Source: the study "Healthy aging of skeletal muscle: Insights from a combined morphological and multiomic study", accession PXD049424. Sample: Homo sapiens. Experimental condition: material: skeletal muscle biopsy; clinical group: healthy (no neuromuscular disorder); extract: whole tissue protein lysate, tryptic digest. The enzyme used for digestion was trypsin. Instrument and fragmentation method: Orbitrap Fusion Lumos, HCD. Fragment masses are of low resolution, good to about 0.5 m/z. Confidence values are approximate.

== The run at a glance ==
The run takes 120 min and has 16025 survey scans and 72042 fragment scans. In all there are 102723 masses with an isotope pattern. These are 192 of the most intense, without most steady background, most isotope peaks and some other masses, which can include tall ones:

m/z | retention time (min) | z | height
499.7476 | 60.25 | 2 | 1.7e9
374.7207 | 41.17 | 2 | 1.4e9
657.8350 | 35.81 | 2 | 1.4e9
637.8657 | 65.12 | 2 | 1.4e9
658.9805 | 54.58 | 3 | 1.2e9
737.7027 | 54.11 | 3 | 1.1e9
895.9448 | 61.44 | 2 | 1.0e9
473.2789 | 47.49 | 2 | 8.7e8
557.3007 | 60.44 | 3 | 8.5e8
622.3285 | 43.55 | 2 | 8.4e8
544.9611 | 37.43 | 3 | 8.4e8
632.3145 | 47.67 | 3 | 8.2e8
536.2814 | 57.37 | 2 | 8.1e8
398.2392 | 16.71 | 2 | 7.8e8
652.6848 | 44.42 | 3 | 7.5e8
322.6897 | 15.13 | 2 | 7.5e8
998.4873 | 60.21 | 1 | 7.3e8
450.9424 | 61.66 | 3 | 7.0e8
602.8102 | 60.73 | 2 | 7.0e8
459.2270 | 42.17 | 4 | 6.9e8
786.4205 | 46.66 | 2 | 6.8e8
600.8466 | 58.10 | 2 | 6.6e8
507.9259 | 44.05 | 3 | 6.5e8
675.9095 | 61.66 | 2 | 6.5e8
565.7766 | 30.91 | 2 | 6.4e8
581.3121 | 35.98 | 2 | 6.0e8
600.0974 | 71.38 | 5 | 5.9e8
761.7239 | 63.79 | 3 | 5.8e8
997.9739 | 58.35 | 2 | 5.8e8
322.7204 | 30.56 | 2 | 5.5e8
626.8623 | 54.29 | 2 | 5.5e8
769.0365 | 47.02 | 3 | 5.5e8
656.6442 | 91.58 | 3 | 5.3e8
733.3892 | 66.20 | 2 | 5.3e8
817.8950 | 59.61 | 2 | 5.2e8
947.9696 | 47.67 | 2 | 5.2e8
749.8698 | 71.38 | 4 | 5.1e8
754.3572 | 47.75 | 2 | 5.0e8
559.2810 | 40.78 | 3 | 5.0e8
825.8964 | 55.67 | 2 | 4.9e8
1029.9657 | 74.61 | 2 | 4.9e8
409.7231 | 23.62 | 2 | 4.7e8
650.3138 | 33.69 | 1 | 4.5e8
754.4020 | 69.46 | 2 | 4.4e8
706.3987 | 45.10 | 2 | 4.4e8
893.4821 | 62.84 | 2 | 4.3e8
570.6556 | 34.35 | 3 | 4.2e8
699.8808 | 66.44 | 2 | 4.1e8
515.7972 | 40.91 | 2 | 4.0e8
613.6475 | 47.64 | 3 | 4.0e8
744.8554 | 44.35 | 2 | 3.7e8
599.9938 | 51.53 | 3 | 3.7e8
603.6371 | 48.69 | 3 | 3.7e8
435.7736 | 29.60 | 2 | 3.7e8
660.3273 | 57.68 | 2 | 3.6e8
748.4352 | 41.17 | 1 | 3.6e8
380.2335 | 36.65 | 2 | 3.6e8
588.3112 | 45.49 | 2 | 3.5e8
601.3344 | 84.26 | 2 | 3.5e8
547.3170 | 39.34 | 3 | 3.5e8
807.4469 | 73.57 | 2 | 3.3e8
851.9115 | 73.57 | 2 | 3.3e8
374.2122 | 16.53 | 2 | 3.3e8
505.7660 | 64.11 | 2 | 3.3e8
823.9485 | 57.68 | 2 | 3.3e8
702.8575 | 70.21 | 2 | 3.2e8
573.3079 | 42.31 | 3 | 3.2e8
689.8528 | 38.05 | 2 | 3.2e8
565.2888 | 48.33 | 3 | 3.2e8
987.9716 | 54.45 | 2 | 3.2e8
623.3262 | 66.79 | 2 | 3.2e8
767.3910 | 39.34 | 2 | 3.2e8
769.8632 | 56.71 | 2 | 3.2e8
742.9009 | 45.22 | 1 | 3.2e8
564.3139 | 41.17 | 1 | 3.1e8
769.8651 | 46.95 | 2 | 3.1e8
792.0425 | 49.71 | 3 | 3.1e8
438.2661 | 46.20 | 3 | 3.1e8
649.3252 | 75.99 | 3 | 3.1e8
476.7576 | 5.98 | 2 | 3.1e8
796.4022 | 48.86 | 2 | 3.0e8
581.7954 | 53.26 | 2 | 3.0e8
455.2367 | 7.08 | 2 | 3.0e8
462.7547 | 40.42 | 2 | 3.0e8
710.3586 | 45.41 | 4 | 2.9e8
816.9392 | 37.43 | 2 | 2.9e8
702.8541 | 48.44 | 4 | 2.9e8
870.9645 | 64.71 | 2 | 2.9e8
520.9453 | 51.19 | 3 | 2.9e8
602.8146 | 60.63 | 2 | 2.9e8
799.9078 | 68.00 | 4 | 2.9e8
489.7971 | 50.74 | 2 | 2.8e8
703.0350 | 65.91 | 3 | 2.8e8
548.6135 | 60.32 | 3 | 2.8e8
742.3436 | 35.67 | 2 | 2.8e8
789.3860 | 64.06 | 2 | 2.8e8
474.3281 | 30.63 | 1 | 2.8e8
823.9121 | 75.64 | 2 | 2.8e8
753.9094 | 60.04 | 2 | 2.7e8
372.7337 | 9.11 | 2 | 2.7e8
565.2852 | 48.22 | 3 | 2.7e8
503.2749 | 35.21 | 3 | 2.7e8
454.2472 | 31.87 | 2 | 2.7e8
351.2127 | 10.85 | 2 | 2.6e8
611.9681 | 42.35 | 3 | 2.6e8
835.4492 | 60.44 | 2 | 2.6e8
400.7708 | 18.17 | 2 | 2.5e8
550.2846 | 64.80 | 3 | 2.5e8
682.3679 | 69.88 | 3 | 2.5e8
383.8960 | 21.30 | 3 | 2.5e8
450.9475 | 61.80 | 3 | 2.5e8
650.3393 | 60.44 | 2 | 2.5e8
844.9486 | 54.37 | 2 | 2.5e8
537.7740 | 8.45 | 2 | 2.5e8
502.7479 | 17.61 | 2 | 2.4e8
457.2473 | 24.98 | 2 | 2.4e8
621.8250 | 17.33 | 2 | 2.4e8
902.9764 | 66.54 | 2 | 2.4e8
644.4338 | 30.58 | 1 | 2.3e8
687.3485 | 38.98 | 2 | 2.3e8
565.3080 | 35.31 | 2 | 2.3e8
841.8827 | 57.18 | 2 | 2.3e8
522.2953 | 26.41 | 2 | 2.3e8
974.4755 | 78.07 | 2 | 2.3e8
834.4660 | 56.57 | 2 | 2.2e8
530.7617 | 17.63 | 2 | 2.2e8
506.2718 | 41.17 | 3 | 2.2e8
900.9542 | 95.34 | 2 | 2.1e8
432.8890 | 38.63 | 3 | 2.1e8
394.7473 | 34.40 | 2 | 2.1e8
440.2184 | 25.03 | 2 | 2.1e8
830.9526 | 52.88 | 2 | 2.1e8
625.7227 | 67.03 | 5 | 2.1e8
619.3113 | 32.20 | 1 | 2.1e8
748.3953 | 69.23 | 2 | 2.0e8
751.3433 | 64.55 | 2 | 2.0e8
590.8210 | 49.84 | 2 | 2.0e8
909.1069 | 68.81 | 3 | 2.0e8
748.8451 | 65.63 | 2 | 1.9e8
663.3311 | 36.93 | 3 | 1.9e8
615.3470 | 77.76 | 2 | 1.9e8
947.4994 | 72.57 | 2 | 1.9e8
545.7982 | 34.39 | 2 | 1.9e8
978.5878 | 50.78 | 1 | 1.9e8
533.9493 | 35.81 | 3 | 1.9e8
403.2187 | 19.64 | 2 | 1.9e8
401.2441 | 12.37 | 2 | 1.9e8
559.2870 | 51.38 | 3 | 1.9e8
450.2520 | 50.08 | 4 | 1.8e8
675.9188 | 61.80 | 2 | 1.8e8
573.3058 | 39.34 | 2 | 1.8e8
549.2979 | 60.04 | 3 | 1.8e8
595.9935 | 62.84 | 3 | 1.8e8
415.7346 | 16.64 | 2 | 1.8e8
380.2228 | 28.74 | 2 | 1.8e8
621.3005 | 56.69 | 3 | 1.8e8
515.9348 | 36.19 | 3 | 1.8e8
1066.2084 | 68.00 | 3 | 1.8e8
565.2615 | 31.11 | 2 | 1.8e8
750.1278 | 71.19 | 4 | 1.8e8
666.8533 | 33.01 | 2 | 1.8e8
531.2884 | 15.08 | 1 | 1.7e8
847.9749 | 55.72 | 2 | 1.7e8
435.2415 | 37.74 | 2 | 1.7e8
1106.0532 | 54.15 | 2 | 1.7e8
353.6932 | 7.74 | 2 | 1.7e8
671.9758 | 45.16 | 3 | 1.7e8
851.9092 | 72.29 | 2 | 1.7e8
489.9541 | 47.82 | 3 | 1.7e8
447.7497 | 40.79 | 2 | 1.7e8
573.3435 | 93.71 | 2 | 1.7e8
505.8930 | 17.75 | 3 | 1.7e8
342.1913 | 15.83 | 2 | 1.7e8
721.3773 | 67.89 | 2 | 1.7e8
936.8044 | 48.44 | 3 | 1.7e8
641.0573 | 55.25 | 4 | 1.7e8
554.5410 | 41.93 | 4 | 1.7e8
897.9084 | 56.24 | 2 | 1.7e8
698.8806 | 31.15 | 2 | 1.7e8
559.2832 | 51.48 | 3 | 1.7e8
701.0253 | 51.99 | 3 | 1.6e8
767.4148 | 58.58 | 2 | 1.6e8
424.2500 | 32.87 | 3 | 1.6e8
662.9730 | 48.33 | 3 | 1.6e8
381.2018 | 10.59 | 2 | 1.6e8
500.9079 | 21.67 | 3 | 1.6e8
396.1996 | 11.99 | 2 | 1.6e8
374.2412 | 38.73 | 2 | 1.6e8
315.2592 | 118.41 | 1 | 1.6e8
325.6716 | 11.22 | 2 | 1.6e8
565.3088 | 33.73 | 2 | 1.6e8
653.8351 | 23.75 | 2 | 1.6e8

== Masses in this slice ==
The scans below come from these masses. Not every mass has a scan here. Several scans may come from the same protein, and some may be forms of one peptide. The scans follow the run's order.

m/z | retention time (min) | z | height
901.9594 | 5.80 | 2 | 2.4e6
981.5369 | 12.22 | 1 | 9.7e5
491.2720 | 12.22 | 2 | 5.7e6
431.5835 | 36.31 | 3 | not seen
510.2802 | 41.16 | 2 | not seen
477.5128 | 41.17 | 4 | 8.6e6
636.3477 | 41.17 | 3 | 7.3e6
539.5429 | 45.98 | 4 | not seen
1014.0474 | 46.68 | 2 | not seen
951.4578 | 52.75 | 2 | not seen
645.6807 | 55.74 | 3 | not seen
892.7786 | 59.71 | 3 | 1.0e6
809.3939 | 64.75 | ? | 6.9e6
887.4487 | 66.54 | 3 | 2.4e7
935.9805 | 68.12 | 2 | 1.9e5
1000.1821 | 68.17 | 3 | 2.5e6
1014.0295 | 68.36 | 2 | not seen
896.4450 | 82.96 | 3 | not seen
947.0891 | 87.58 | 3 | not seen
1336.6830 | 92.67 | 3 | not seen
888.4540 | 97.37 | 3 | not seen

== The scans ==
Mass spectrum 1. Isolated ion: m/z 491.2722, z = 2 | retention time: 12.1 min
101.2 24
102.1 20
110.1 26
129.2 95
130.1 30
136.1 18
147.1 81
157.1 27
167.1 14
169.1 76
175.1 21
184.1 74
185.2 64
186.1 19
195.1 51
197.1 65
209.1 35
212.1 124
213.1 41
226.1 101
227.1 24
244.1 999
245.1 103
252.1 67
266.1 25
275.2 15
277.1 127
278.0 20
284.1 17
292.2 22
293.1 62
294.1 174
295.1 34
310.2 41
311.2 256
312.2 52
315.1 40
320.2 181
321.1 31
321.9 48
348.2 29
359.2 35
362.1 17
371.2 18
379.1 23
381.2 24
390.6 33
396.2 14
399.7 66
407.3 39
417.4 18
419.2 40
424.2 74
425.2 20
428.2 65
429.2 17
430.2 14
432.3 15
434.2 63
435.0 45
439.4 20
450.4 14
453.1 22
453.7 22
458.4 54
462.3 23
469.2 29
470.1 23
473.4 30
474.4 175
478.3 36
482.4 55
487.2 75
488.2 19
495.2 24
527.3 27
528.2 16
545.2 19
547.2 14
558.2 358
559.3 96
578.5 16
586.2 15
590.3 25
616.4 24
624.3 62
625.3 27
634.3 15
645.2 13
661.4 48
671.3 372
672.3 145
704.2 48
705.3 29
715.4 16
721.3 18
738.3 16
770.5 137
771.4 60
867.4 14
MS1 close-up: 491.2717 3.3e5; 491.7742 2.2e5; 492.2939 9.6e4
Peak identities:
147.1  y1+ +K
244.1  y2+ +P
359.2  y3+ +D
487.2  y4+ +Q
558.2  y5+ +A
671.3  y6+ +I
770.5  y7+ +V
212.1  b2+ +NP
311.2  b3+ +V
424.2  b4+ +I
495.2  b5+ +A
129.2  y1-H2O+
226.1  y2-H2O+
469.2  y4-H2O+
195.1  b2-NH3+
293.1  b3-H2O+
294.1  b3-NH3+
407.3  b4-NH3+
478.3  b5-NH3+
184.1  a2+
425.2  b4+ isotope
488.2  y4+ isotope
559.3  y5+ isotope
672.3  y6+ isotope
771.4  y7+ isotope
Peptide: NPVIAQDPK 99%

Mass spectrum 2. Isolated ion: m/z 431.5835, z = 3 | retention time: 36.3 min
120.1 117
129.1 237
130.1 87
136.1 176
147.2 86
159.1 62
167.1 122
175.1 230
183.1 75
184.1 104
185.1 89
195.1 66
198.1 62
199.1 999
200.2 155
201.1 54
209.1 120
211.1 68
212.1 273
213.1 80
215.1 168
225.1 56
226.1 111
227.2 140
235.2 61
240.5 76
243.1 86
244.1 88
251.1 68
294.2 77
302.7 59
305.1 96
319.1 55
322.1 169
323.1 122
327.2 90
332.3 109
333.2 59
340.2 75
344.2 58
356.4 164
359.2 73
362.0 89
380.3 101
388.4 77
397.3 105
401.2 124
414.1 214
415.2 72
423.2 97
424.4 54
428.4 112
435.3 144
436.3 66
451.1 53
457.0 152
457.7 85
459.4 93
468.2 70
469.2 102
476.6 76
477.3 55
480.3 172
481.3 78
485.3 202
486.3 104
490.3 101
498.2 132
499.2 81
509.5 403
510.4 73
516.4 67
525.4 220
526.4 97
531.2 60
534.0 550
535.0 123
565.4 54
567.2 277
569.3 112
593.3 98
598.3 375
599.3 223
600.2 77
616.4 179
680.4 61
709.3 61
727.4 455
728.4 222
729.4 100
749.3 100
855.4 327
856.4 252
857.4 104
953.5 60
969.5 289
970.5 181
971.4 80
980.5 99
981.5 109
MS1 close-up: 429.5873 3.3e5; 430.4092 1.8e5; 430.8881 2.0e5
Peak identities:
175.1  y1+ +R
322.1  y2+ +F
435.3  y3+ +I
598.3  y4+ +Y
727.4  y5+ +E
855.4  y6+ +K
428.4  y6++
969.5  y7+ +N
485.3  y7++
534.0  y8++ +P
227.2  b2+ +LI
305.1  y2-NH3+
709.3  y5-H2O+
209.1  b2-H2O+
953.5  b8-H2O+
199.1  a2+
120.1  imm(F)
136.1  imm(Y)
728.4  y5+ isotope
970.5  y7+ isotope
Peptide: LIPNKEYIFR 99%

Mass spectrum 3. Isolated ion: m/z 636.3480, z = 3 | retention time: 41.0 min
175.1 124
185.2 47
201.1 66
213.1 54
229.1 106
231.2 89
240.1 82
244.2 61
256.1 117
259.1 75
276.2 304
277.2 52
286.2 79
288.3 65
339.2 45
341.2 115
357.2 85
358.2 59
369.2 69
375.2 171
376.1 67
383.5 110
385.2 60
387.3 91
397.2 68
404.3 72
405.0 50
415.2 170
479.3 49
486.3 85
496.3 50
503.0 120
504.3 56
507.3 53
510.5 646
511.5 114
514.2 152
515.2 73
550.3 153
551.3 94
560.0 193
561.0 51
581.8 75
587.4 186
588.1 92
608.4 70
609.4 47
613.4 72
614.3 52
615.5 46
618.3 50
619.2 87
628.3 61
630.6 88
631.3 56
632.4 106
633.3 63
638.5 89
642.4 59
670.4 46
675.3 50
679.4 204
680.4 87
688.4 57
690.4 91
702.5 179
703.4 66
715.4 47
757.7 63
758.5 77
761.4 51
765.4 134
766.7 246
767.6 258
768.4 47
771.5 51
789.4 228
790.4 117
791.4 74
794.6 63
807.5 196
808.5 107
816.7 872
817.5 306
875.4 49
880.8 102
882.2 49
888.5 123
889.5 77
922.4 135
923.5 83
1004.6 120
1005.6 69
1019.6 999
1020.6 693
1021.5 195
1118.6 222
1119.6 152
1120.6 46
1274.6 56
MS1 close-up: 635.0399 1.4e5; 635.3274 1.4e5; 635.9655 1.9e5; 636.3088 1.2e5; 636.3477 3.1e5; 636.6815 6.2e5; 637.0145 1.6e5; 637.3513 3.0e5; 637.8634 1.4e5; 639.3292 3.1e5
Peak identities:
175.1  y1+ +R
288.3  y2+ +L
387.3  y3+ +V
550.3  y4+ +Y
679.4  y5+ +E
807.5  y6+ +K
922.4  y7+ +D
1019.6  y8+ +P
510.5  y8++
1118.6  y9+ +V
560.0  y9++
1274.6  y11+ +GV
702.5  y12++ +E
766.7  y13++ +E
816.7  y14++ +V
880.8  y15++ +K
587.4  y15+++
276.2  b2+ +FK
375.2  b3+ +V
504.3  b4+ +E
690.4  b6+ +EG
789.4  b7+ +V
888.5  b8+ +V
259.1  b2-NH3+
357.2  b3-H2O+
486.3  b4-H2O+
630.6  precursor-H2O+++
680.4  y5+ isotope
790.4  b7+ isotope
808.5  y6+ isotope
889.5  b8+ isotope
923.5  y7+ isotope
1020.6  y8+ isotope
1119.6  y9+ isotope
Peptide: FKVEEGVVPDKEYVLR 99%

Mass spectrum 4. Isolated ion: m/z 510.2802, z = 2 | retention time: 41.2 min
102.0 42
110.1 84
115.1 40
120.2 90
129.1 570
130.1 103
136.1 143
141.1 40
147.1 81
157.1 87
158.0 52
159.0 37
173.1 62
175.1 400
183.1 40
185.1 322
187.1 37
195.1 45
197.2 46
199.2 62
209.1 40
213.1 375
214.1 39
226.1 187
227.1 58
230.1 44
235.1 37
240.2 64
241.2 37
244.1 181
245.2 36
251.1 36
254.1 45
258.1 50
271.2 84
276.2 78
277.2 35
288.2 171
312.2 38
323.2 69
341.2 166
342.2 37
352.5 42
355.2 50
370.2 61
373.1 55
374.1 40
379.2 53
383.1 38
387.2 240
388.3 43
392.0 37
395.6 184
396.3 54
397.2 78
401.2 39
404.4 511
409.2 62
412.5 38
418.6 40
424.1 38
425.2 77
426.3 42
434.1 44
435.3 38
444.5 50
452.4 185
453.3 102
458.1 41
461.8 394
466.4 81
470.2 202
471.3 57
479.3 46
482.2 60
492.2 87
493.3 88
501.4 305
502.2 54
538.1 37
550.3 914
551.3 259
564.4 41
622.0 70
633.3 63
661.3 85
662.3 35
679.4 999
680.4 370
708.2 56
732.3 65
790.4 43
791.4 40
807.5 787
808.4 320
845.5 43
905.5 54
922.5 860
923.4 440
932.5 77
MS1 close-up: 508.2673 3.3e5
Relative to scan 3, this peptide measures about 887.48 Da lighter. Shared peaks include scan 3's y1+, y2+, y3+, y4+, y5+, y6+ and y7+.
Peak identities:
175.1  y1+ +R
288.2  y2+ +L
387.2  y3+ +V
550.3  y4+ +Y
679.4  y5+ +E
807.5  y6+ +K
404.4  y6++
922.5  y7+ +D
461.8  y7++
213.1  b2+ +PD
341.2  b3+ +K
470.2  b4+ +E
633.3  b5+ +Y
732.3  b6+ +V
845.5  b7+ +L
157.1  y1-H2O+
271.2  y2-NH3+
661.3  y5-H2O+
790.4  y6-NH3+
905.5  y7-NH3+
195.1  b2-H2O+
323.2  b3-H2O+
185.1  a2+
501.4  precursor-H2O++
136.1  imm(Y)
388.3  y3+ isotope
471.3  b4+ isotope
551.3  y4+ isotope
680.4  y5+ isotope
808.4  y6+ isotope
923.4  y7+ isotope
Peptide: PDKEYVLR 99%

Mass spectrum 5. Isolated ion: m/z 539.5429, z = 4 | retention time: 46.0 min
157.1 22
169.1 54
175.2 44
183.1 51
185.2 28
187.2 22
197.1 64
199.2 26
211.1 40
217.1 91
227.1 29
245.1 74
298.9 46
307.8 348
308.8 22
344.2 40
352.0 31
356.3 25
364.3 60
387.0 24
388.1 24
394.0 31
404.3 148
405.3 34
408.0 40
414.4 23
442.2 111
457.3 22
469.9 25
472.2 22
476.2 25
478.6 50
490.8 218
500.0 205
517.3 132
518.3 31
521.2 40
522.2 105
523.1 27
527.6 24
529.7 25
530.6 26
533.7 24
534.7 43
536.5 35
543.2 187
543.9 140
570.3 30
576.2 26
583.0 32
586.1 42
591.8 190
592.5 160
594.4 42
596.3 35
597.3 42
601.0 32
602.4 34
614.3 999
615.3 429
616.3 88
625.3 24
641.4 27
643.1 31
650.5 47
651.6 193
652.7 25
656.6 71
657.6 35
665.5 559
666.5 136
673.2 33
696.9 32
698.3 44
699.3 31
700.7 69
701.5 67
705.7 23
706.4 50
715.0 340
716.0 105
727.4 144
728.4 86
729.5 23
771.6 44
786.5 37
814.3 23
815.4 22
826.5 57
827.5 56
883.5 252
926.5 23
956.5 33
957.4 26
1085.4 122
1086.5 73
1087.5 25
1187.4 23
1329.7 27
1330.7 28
Peak identities:
175.2  y1+ +R
404.3  y3+ +TQ
517.3  y4+ +L
614.3  y5+ +P
307.8  y5++
727.4  y6+ +L
826.5  y7+ +V
570.3  b5+
698.3  b6+ +Q
1085.4  b9+ +EEE
543.2  b9++
1329.7  b11+ +PF
665.5  b11++
715.0  b12++ +V
157.1  y1-H2O+
597.3  y5-NH3+
405.3  y3+ isotope
518.3  y4+ isotope
615.3  y5+ isotope
728.4  y6+ isotope
1086.5  b9+ isotope
1330.7  b11+ isotope
Peptide: RKGEVQEEEPFVLPLTQR 99%

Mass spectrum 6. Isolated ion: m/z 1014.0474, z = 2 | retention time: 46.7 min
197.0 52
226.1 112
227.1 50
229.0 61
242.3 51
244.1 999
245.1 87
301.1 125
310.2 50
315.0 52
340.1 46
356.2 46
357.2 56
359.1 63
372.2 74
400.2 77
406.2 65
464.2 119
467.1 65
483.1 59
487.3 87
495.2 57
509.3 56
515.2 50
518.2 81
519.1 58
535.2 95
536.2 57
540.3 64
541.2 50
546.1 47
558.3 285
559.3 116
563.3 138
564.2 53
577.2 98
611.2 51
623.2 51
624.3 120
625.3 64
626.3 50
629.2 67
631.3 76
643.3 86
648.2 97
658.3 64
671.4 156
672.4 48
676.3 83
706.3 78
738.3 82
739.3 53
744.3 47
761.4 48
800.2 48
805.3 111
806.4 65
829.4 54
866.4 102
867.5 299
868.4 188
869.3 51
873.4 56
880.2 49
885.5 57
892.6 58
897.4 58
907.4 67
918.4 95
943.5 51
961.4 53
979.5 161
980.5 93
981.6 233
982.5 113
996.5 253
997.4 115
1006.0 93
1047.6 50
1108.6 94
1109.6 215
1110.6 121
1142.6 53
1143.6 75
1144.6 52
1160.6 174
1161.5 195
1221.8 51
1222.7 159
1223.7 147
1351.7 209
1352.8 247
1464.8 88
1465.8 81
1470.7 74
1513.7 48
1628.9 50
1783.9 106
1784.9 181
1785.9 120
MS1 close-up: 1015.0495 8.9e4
Against scan 1, this peptide measures about 1045.55 Da heavier. Recurring here: scan 1's y2+, y3+, y4+, y5+ and y6+.
Peak identities:
244.1  y2+ +PK
359.1  y3+ +D
487.3  y4+ +Q
558.3  y5+ +A
671.4  y6+ +I
867.5  y8+ +PV
981.6  y9+ +N
1109.6  y10+ +K
1222.7  y11+ +L
1351.7  y12+ +E
1464.8  y13+ +I
907.4  y16++ +GEY
400.2  b5+
563.3  b6+ +Y
676.3  b7+ +I
805.3  b8+ +E
918.4  b9+ +L
1160.6  b11+ +KN
1783.9  b17+
226.1  y2-H2O+
540.3  y5-H2O+
658.3  b7-H2O+
1142.6  b11-H2O+
1143.6  b11-NH3+
372.2  a5+
535.2  a6+
1006.0  precursor-NH3++
559.3  y5+ isotope
564.2  b6+ isotope
672.4  y6+ isotope
806.4  b8+ isotope
868.4  y8+ isotope
982.5  y9+ isotope
1110.6  y10+ isotope
1144.6  b11-NH3+ isotope
1223.7  y11+ isotope
1465.8  y13+ isotope
Peptide: VGGGEYIELKNPVIAQDPK 99%

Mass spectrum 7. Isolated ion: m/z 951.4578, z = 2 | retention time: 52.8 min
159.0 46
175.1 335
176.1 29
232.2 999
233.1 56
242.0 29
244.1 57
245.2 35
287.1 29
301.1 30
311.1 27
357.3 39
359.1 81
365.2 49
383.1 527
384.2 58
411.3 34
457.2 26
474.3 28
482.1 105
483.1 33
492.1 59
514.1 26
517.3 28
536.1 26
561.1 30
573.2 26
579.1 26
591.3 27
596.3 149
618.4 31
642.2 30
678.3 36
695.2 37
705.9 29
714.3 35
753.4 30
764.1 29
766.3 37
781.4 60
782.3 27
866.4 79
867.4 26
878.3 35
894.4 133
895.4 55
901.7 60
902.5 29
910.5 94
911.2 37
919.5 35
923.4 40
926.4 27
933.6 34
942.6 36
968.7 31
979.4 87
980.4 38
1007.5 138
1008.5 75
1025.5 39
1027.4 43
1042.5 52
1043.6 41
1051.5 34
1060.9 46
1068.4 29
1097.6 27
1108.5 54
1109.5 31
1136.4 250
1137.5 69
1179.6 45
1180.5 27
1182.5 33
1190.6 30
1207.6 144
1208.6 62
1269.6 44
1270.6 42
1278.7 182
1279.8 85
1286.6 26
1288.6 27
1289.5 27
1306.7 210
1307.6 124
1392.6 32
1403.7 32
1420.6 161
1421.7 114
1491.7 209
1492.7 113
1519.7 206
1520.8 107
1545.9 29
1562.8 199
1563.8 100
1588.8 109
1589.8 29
Peak identities:
175.1  y1+ +R
232.2  y2+ +G
383.1  y3+ +C[+47.9847]
482.1  y4+ +V
596.3  y5+ +N
695.2  y6+ +V
766.3  y7+ +A
244.1  b2+ +RS
359.1  b3+ +D
517.3  b5+ +TG
618.4  b6+ +T
781.4  b7+ +Y
894.4  b8+ +I
1007.5  b9+ +I
1136.4  b10+ +E
1207.6  b11+ +A
1306.7  b12+ +V
1420.6  b13+ +N
1519.7  b14+ +V
579.1  y5-NH3+
678.3  y6-NH3+
878.3  y8-NH3+
1190.6  b11-NH3+
1288.6  b12-H2O+
1289.5  b12-NH3+
1403.7  b13-NH3+
753.4  a7+
866.4  a8+
979.4  a9+
1179.6  a11+
1278.7  a12+
1392.6  a13+
1491.7  a14+
384.2  y3+ isotope
483.1  y4+ isotope
782.3  b7+ isotope
1137.5  b10+ isotope
1208.6  b11+ isotope
1307.6  b12+ isotope
1421.7  b13+ isotope
1520.8  b14+ isotope
Peptide: RSDTGTYIIEAVNVC[+47.9847]GR 90%

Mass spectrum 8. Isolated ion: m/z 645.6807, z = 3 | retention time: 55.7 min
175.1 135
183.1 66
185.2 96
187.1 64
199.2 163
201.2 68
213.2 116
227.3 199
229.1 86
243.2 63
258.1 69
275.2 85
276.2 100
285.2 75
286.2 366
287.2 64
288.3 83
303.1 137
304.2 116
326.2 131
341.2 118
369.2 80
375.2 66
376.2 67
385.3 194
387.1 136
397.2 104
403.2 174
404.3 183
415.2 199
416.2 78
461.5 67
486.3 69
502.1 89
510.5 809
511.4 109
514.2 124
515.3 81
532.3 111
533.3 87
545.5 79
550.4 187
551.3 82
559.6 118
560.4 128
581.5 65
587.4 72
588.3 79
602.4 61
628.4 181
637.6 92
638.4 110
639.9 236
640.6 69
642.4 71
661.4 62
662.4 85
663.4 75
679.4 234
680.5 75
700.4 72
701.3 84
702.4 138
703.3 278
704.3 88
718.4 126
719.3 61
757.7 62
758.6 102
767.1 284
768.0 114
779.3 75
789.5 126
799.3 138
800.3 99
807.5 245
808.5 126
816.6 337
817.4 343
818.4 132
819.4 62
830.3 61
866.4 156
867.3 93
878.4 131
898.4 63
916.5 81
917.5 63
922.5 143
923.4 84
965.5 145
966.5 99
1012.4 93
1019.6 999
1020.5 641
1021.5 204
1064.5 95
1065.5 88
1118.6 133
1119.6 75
Relative to scan 3, this peptide measures about 28.00 Da heavier. Shared peaks include scan 3's y6+, y7+, y8+, y8++, y9+, y12++, y13++ and y14++. Shifted by that mass: that scan's b3+ to 403.2, b4+ to 532.3, b6+ to 718.4, b7+ to 817.4, b8+ to 916.5.
Peak identities:
175.1  y1+ +R
288.3  y2+ +L
387.1  y3+ +V
550.4  y4+ +Y
679.4  y5+ +E
807.5  y6+ +K
404.3  y6++
922.5  y7+ +D
1019.6  y8+ +P
510.5  y8++
1118.6  y9+ +V
702.4  y12++ +EGV
767.1  y13++ +E
816.6  y14++ +V
403.2  b3+ +[+27.9949]-FKV
532.3  b4+ +E
718.4  b6+ +EG
817.4  b7+ +V
916.5  b8+ +V
369.2  y3-H2O+
662.4  y5-NH3+
286.2  b2-H2O+
700.4  b6-H2O+
701.3  b6-NH3+
898.4  b8-H2O+
276.2  a2+
375.2  a3+
789.5  y6-H2O+ or a7+
639.9  precursor-H2O+++
551.3  y4+ isotope
680.5  y5+ isotope
719.3  b6+ isotope
808.5  y6+ isotope
818.4  b7+ isotope
923.4  y7+ isotope
1020.5  y8+ isotope
1119.6  y9+ isotope
Peptide: [+27.9949]-FKVEEGVVPDKEYVLR 85%; alternatively something unlisted 15%

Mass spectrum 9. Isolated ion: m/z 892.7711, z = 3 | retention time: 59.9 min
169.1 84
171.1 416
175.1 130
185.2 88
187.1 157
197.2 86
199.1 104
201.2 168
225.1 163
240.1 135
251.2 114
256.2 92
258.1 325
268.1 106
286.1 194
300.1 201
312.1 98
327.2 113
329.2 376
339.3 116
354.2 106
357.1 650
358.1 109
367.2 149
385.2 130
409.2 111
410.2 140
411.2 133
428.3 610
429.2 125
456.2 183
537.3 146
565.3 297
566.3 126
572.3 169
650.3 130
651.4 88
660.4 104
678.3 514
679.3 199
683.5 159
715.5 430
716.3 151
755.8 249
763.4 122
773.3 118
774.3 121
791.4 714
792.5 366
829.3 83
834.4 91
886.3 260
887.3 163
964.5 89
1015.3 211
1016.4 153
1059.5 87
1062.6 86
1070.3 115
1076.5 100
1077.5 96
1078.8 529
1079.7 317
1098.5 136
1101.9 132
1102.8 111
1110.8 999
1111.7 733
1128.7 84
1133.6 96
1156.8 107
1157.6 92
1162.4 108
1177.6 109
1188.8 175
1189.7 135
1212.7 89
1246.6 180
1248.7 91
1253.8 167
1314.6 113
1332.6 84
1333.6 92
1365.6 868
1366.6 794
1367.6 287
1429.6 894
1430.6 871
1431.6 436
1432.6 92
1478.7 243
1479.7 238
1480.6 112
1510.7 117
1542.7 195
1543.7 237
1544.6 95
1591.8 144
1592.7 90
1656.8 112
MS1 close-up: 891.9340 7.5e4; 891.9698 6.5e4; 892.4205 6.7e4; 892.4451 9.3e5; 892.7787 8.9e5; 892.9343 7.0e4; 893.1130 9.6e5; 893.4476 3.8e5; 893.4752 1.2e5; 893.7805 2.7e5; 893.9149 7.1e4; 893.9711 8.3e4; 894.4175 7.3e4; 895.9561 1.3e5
Peak identities:
175.1  y1+ +R
409.2  y3+ +SF
572.3  y4+ +Y
1016.4  y8+
1333.6  y11+ +GLM[+15.9949]
715.5  y12++ +P
1543.7  y13+ +L
1656.8  y14+ +L
829.3  y14++
1062.6  y18++
1110.8  y19++ +P
1253.8  y22++ +EGV
171.1  b2+ +VA
300.1  b3+ +E
357.1  b4+ +G
456.2  b5+ +V
1133.6  b11+
1246.6  b12+ +L
329.2  a4+
428.3  a5+
358.1  b4+ isotope
1544.6  y13+ isotope
Peptide: VAEGVPTTQHLLPGLM[+15.9949]EGQ[+0.9840]EYSFR 30%; alternatively VAEGVPTTQHLLP[+15.9949]GLMEGQ[+0.9840]EYSFR 30%; alternatively VAEGVPTTQ[+0.9840]HLLPGLM[+15.9949]EGQEYSFR 10%; alternatively VAEGVPTTQHLLPGLM[+15.9949]EGQEYSFR selected as M+1 10%; alternatively something unlisted 20%

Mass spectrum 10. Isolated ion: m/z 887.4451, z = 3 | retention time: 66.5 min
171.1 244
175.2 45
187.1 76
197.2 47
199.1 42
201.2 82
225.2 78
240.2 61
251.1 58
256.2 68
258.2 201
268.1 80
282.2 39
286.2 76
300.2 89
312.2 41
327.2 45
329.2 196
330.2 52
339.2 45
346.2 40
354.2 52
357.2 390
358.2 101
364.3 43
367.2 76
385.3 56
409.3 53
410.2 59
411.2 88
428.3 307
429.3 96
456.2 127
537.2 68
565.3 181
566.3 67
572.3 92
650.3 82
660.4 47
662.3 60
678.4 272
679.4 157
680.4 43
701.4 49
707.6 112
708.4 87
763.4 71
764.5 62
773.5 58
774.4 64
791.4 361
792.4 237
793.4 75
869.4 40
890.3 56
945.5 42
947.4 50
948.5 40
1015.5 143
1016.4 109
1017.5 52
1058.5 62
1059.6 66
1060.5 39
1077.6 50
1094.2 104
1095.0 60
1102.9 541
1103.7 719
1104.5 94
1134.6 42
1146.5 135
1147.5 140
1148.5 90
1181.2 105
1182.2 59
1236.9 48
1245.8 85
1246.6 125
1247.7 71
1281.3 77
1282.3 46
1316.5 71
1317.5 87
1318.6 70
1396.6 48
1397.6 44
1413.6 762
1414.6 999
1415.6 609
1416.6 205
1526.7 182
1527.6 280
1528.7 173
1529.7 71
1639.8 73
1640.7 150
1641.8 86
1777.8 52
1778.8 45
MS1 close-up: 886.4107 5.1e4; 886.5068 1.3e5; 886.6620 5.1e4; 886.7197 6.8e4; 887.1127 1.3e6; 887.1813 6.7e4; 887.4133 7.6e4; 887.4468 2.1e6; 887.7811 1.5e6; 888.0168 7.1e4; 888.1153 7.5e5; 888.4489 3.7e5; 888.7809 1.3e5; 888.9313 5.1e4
Peak identities:
175.2  y1+ +R
409.3  y3+ +SF
572.3  y4+ +Y
701.4  y5+ +E
1015.5  y8+ +EGQ
1146.5  y9+ +M
1316.5  y11+ +GL
1413.6  y12+ +P
707.6  y12++
1526.7  y13+ +L
1639.8  y14+ +L
1102.9  y19++
171.1  b2+ +VA
300.2  b3+ +E
357.2  b4+ +G
456.2  b5+ +V
1246.6  b12+
869.4  y7-NH3+
1396.6  y12-NH3+
282.2  b3-H2O+
339.2  b4-H2O+
329.2  a4+
428.3  a5+
358.2  b4+ isotope
1016.4  y8+ isotope
1247.7  b12+ isotope
1397.6  y12-NH3+ isotope
Peptide: VAEGVPTTQHLLPGLMEGQEYSFR selected as M+1 55%; alternatively VAEGVPTTQHLLPGLMEGQ[+0.9840]EYSFR 15%; alternatively VAEGVPTTQ[+0.9840]HLLPGLMEGQEYSFR 10%; alternatively something unlisted 20%

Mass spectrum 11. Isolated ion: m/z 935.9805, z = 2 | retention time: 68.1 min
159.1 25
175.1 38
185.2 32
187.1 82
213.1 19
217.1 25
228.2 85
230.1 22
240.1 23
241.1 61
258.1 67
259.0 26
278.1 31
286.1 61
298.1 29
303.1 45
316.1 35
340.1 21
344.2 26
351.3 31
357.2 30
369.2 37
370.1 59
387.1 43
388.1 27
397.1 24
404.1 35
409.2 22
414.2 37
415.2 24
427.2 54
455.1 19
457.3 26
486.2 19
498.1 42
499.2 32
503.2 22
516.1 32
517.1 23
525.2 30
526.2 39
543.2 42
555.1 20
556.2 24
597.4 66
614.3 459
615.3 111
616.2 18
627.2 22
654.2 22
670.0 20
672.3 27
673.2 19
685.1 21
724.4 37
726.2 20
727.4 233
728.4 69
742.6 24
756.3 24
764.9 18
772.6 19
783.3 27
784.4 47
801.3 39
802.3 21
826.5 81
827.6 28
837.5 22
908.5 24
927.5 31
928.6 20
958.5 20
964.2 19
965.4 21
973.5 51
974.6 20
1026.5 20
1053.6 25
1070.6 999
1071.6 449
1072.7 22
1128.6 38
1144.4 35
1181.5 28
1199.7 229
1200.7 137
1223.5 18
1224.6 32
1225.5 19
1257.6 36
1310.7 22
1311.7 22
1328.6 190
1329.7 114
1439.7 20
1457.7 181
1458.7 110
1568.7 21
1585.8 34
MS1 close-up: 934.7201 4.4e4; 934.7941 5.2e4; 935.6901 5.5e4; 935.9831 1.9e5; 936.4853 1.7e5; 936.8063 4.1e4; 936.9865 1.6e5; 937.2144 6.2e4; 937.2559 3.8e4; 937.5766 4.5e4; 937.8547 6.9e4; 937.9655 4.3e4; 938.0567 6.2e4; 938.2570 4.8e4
Compared with scan 5, this peptide measures about 284.20 Da lighter. The peaks in common include that scan's y1+, y3+, y5+, y6+ and y7+. Shifted by that mass: scan 5's b6+ to 414.2 (b4+ here), b9+ to 801.3 (b7+ here).
Peak identities:
175.1  y1+ +R
303.1  y2+ +Q
404.1  y3+ +T
614.3  y5+ +PL
727.4  y6+ +L
826.5  y7+ +V
973.5  y8+ +F
1070.6  y9+ +P
1199.7  y10+ +E
1328.6  y11+ +E
1457.7  y12+ +E
1585.8  y13+ +Q
187.1  b2+ +GE
414.2  b4+ +VQ
543.2  b5+ +E
672.3  b6+ +E
801.3  b7+ +E
1144.4  b10+ +PFV
1257.6  b11+ +L
387.1  y3-NH3+
597.4  y5-NH3+
1053.6  y9-NH3+
1181.5  y10-H2O+
1310.7  y11-H2O+
397.1  b4-NH3+
525.2  b5-H2O+
526.2  b5-NH3+
654.2  b6-H2O+
783.3  b7-H2O+
159.1  a2+
258.1  a3+
615.3  y5+ isotope
728.4  y6+ isotope
802.3  b7+ isotope
827.6  y7+ isotope
974.6  y8+ isotope
1071.6  y9+ isotope
1200.7  y10+ isotope
1329.7  y11+ isotope
1458.7  y12+ isotope
Peptide: GEVQEEEPFVLPLTQR 99%

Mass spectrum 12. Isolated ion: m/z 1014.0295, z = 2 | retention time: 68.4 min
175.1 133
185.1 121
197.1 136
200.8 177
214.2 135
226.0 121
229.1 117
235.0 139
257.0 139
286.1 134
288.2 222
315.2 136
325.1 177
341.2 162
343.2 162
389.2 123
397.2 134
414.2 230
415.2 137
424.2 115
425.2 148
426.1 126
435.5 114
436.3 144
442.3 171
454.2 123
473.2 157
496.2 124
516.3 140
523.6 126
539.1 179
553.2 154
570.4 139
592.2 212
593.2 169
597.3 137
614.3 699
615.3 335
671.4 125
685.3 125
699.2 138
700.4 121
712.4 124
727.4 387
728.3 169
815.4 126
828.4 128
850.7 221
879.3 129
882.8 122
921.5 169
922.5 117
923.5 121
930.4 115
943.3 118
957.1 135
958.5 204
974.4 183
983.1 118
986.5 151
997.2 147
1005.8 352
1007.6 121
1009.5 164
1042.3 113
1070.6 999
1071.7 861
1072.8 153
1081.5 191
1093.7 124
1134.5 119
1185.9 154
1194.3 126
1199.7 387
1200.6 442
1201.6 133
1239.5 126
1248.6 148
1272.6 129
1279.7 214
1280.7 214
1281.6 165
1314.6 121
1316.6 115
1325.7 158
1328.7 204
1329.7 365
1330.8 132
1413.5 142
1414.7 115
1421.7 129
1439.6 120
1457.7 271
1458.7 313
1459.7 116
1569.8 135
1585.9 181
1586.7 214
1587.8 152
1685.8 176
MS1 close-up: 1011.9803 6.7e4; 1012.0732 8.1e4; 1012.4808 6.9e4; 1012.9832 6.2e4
Compared with scan 5, the neutral mass is about 128.10 Da lighter. Recurring here: that scan's y1+, y5+ and y6+. Shifted by that mass: scan 5's b5+ to 442.3 (b4+ here).
Peak identities:
175.1  y1+ +R
614.3  y5+
727.4  y6+ +L
1070.6  y9+ +PFV
1199.7  y10+ +E
1328.7  y11+ +E
1457.7  y12+ +E
1585.9  y13+ +Q
214.2  b2+ +K[+27.9949]G
343.2  b3+ +E
442.3  b4+ +V
699.2  b6+ +QE
828.4  b7+ +E
286.1  y2-NH3+
597.3  y5-NH3+
197.1  b2-NH3+
325.1  b3-H2O+
424.2  b4-H2O+
425.2  b4-NH3+
553.2  b5-NH3+
315.2  a3+
414.2  a4+
615.3  y5+ isotope
728.3  y6+ isotope
1071.7  y9+ isotope
1586.7  y13+ isotope
Peptide: K[+27.9949]GEVQEEEPFVLPLTQR 65%; alternatively [+27.9949]-KGEVQEEEPFVLPLTQR 20%; alternatively something unlisted 15%
The peaks do not settle the modification site.

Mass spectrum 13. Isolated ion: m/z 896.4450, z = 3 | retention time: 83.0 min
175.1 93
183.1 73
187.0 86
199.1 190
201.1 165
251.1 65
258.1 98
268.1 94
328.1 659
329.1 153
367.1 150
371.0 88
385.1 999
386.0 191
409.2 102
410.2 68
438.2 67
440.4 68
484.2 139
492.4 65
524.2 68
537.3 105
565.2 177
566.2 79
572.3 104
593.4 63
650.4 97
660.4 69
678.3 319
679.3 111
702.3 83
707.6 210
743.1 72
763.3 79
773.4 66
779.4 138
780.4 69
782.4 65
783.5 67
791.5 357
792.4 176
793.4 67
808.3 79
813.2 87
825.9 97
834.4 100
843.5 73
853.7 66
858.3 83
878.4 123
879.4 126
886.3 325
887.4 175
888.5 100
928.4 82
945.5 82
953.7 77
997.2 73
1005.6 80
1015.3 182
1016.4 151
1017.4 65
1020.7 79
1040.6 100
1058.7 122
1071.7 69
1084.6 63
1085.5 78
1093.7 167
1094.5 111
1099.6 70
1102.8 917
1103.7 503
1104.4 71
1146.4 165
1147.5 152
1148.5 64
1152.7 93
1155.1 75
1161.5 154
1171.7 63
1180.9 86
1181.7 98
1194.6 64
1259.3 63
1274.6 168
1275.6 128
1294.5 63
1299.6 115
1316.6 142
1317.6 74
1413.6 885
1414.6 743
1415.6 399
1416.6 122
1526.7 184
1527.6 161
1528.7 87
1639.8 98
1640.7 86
Peak identities:
175.1  y1+ +R
409.2  y3+ +SF
886.3  y7+
1015.3  y8+ +E
1146.4  y9+ +M
1316.6  y11+ +GL
1413.6  y12+ +P
707.6  y12++
1526.7  y13+ +L
1639.8  y14+ +L
1102.8  y19++
1180.9  y21++ +GV
199.1  b2+ +[+27.9949]-VA
328.1  b3+ +E
385.1  b4+ +G
484.2  b5+ +V
1161.5  b11+
1274.6  b12+ +L
1058.7  b20++
1299.6  y11-NH3+
1093.7  y19-H2O++
1171.7  y21-H2O++
367.1  b4-H2O+
572.3  y4+ or b11-H2O++
386.0  b4+ isotope
887.4  y7+ isotope
1147.5  y9+ isotope
1275.6  b12+ isotope
1317.6  y11+ isotope
1414.6  y12+ isotope
1527.6  y13+ isotope
1640.7  y14+ isotope
Peptide: [+27.9949]-VAEGVPTTQHLLPGLMEGQEYSFR 90%

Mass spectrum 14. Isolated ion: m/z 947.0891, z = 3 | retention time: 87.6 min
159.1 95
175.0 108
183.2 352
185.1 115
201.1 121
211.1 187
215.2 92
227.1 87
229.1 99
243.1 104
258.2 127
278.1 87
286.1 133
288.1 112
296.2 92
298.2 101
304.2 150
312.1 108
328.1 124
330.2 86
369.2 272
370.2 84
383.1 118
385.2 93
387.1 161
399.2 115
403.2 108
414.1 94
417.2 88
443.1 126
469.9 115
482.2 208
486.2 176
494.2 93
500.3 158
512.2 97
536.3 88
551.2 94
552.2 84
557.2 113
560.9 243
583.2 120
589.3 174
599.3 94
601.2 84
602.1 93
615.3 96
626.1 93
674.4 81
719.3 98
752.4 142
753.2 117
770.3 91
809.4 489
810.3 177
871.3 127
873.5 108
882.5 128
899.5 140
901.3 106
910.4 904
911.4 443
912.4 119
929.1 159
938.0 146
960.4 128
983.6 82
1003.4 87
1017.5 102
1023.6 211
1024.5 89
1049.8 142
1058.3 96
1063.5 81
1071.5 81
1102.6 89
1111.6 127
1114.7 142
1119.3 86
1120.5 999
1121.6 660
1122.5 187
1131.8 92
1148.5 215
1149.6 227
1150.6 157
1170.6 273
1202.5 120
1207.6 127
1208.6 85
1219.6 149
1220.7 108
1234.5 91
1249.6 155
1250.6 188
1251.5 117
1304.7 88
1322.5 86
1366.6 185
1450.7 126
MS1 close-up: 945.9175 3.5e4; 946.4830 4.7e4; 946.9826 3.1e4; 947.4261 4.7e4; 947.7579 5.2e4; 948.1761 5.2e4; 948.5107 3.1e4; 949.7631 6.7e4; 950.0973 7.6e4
Peak identities:
175.0  y1+ +R
304.2  y2+ +E
403.2  y3+ +V
589.3  y4+ +W
752.4  y5+ +Y
809.4  y6+ +G
910.4  y7+ +T
1023.6  y8+ +I
1120.5  y9+ +P
560.9  y9++
1207.6  y10+ +S
719.3  y13++ +DGG
882.5  y16++ +PDD
1170.6  y20++
286.1  b3+ +DAV
387.1  b4+ +T
500.3  b5+ +L
601.2  b6+ +T
385.2  y3-H2O+
482.2  b5-H2O+
159.1  imm(W)
810.3  y6+ isotope
911.4  y7+ isotope
1024.5  y8+ isotope
1121.6  y9+ isotope
1208.6  y10+ isotope
Peptide: DAVTLTWC[+57.0215]EPDDDGGSPITGYWVER 99%

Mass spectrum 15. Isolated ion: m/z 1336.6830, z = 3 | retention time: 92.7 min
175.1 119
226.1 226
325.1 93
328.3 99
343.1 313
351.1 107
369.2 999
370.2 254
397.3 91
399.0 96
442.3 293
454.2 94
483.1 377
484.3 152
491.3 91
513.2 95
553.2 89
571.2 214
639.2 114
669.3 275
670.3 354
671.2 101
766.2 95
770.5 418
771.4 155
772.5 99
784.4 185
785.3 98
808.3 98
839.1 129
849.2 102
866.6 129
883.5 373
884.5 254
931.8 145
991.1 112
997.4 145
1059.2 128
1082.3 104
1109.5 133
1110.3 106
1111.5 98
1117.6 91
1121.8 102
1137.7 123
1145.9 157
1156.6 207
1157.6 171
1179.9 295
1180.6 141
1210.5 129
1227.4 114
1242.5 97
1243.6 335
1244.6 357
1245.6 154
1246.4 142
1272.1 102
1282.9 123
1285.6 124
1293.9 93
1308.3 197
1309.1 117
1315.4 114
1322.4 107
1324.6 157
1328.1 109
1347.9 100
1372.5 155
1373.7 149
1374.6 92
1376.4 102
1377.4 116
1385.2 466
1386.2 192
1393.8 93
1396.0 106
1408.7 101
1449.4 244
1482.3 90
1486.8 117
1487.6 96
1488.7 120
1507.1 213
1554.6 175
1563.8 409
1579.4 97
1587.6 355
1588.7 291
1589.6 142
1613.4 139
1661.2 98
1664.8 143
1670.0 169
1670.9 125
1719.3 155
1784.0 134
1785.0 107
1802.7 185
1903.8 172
Peak identities:
175.1  y1+ +R
369.2  y3+ +PP
997.4  y8+
1157.6  y9+ +C[+57.0215]
1244.6  y10+ +S
1487.6  y12+ +NE
1588.7  y13+ +T
1802.7  y15+ +DV
1903.8  y16+ +T
1308.3  y23++
1385.2  y25++ +PG
1449.4  y26++ +K
1719.3  y31++
1784.0  y32++ +E
343.1  b4+
442.3  b5+ +V
571.2  b6+ +E
784.4  b8+ +VN
883.5  b9+ +V
1111.5  b11+ +LD
1393.8  b14+ +KPG
351.1  y3-H2O+
226.1  b3-H2O+
325.1  b4-H2O+
670.3  y5+ or b7+
1670.0  y30++ or b32++
370.2  y3+ isotope
785.3  b8+ isotope
1245.6  y10+ isotope
1589.6  y13+ isotope
Peptide: ATAVVEVNVLDKPGPPAAFDITDVTNESC[+57.0215]LLTWN[+0.9840]PPR 65%; alternatively something unlisted 35%

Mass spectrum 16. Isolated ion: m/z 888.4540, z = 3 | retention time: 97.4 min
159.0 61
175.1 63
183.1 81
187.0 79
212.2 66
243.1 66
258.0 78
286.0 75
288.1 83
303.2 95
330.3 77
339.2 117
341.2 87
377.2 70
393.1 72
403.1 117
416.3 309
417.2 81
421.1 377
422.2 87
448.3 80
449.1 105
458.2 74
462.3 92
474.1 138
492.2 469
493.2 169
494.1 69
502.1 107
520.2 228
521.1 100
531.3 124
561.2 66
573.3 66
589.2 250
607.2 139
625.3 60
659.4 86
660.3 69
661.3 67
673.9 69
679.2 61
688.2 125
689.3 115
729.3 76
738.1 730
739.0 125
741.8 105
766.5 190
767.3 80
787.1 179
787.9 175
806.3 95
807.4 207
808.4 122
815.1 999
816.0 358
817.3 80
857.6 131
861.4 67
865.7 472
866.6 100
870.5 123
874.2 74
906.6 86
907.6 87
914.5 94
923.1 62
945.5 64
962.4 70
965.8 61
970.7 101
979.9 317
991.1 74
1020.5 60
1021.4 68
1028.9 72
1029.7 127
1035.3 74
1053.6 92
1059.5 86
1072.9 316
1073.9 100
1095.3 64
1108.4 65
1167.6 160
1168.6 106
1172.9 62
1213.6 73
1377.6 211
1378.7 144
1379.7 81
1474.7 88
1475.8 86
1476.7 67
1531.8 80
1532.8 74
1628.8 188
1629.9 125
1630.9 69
Peak identities:
303.2  y2+ +RK
416.3  y3+ +I
531.3  y4+ +D
807.4  y6+ +FE
906.6  y7+ +V
1053.6  y8+ +F
1167.6  y9+ +N
1377.6  y11+ +PI
1474.7  y12+ +P
738.1  y12++
1531.8  y13+ +G
766.5  y13++
1628.8  y14+ +P
815.1  y14++
865.7  y15++ +T
923.1  y16++ +D
979.9  y17++ +L
1028.9  y18++ +V
1072.9  y19++ +S
421.1  b4+
520.2  b5+ +V
607.2  b6+ +S
1035.3  b10+
970.7  y17-H2O++
403.1  b4-H2O+
502.1  b5-H2O+
589.2  b6-H2O+
688.2  b7-H2O+
870.5  b17-H2O++
393.1  a4+
492.2  a5+ or y12+++
417.2  y3+ isotope
422.2  b4+ isotope
521.1  b5+ isotope
808.4  y6+ isotope
1168.6  y9+ isotope
1378.7  y11+ isotope
1475.8  y12+ isotope
1532.8  y13+ isotope
1629.9  y14+ isotope
Peptide: APC[+47.9847]TVSVLDTPGPPINFVFEDIRK 85%; alternatively something unlisted 15%

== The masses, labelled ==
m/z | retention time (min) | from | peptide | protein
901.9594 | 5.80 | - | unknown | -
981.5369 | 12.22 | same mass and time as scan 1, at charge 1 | NPVIAQDPK | TTN
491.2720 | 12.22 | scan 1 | NPVIAQDPK | TTN
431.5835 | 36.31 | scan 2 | LIPNKEYIFR | TTN
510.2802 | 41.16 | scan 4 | PDKEYVLR | TTN
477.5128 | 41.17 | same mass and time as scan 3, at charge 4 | FKVEEGVVPDKEYVLR | TTN
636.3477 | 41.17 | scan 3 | FKVEEGVVPDKEYVLR | TTN
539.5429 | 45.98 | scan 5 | RKGEVQEEEPFVLPLTQR | TTN
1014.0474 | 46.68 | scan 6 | VGGGEYIELKNPVIAQDPK | TTN
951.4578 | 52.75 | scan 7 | RSDTGTYIIEAVNVC[+47.9847]GR | TTN
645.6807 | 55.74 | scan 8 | [+27.9949]-FKVEEGVVPDKEYVLR | TTN
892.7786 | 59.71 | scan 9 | VAEGVPTTQHLLPGLM[+15.9949]EGQ[+0.9840]EYSFR (only a guess) | TTN, if the peptide is right
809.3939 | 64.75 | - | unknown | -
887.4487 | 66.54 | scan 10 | VAEGVPTTQHLLPGLMEGQEYSFR selected as M+1 (uncertain) | TTN, if the peptide is right
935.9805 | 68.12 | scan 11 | GEVQEEEPFVLPLTQR | TTN
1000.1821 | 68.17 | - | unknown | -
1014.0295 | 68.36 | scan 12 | K[+27.9949]GEVQEEEPFVLPLTQR (site uncertain) | TTN
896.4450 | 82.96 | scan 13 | [+27.9949]-VAEGVPTTQHLLPGLMEGQEYSFR | TTN
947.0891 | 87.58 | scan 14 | DAVTLTWC[+57.0215]EPDDDGGSPITGYWVER | TTN
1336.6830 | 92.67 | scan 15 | ATAVVEVNVLDKPGPPAAFDITDVTNESC[+57.0215]LLTWN[+0.9840]PPR (uncertain) | TTN, if the peptide is right
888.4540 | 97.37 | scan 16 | APC[+47.9847]TVSVLDTPGPPINFVFEDIRK | TTN

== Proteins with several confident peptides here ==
- Scans 1, 2, 3, 4, 5, 6, 7, 8, 11, 12, 13, 14 and 16: 12 peptides of Titin (TTN, Q8WZ42). These scans cover residues 14682-14698, 14774-14783, 14824-14848, 14960-14983, 15271-15286, 15486-15504, 15663-15680 and 15719-15742 of its 34350 residues. Scans 9, 10 and 15 may belong here too.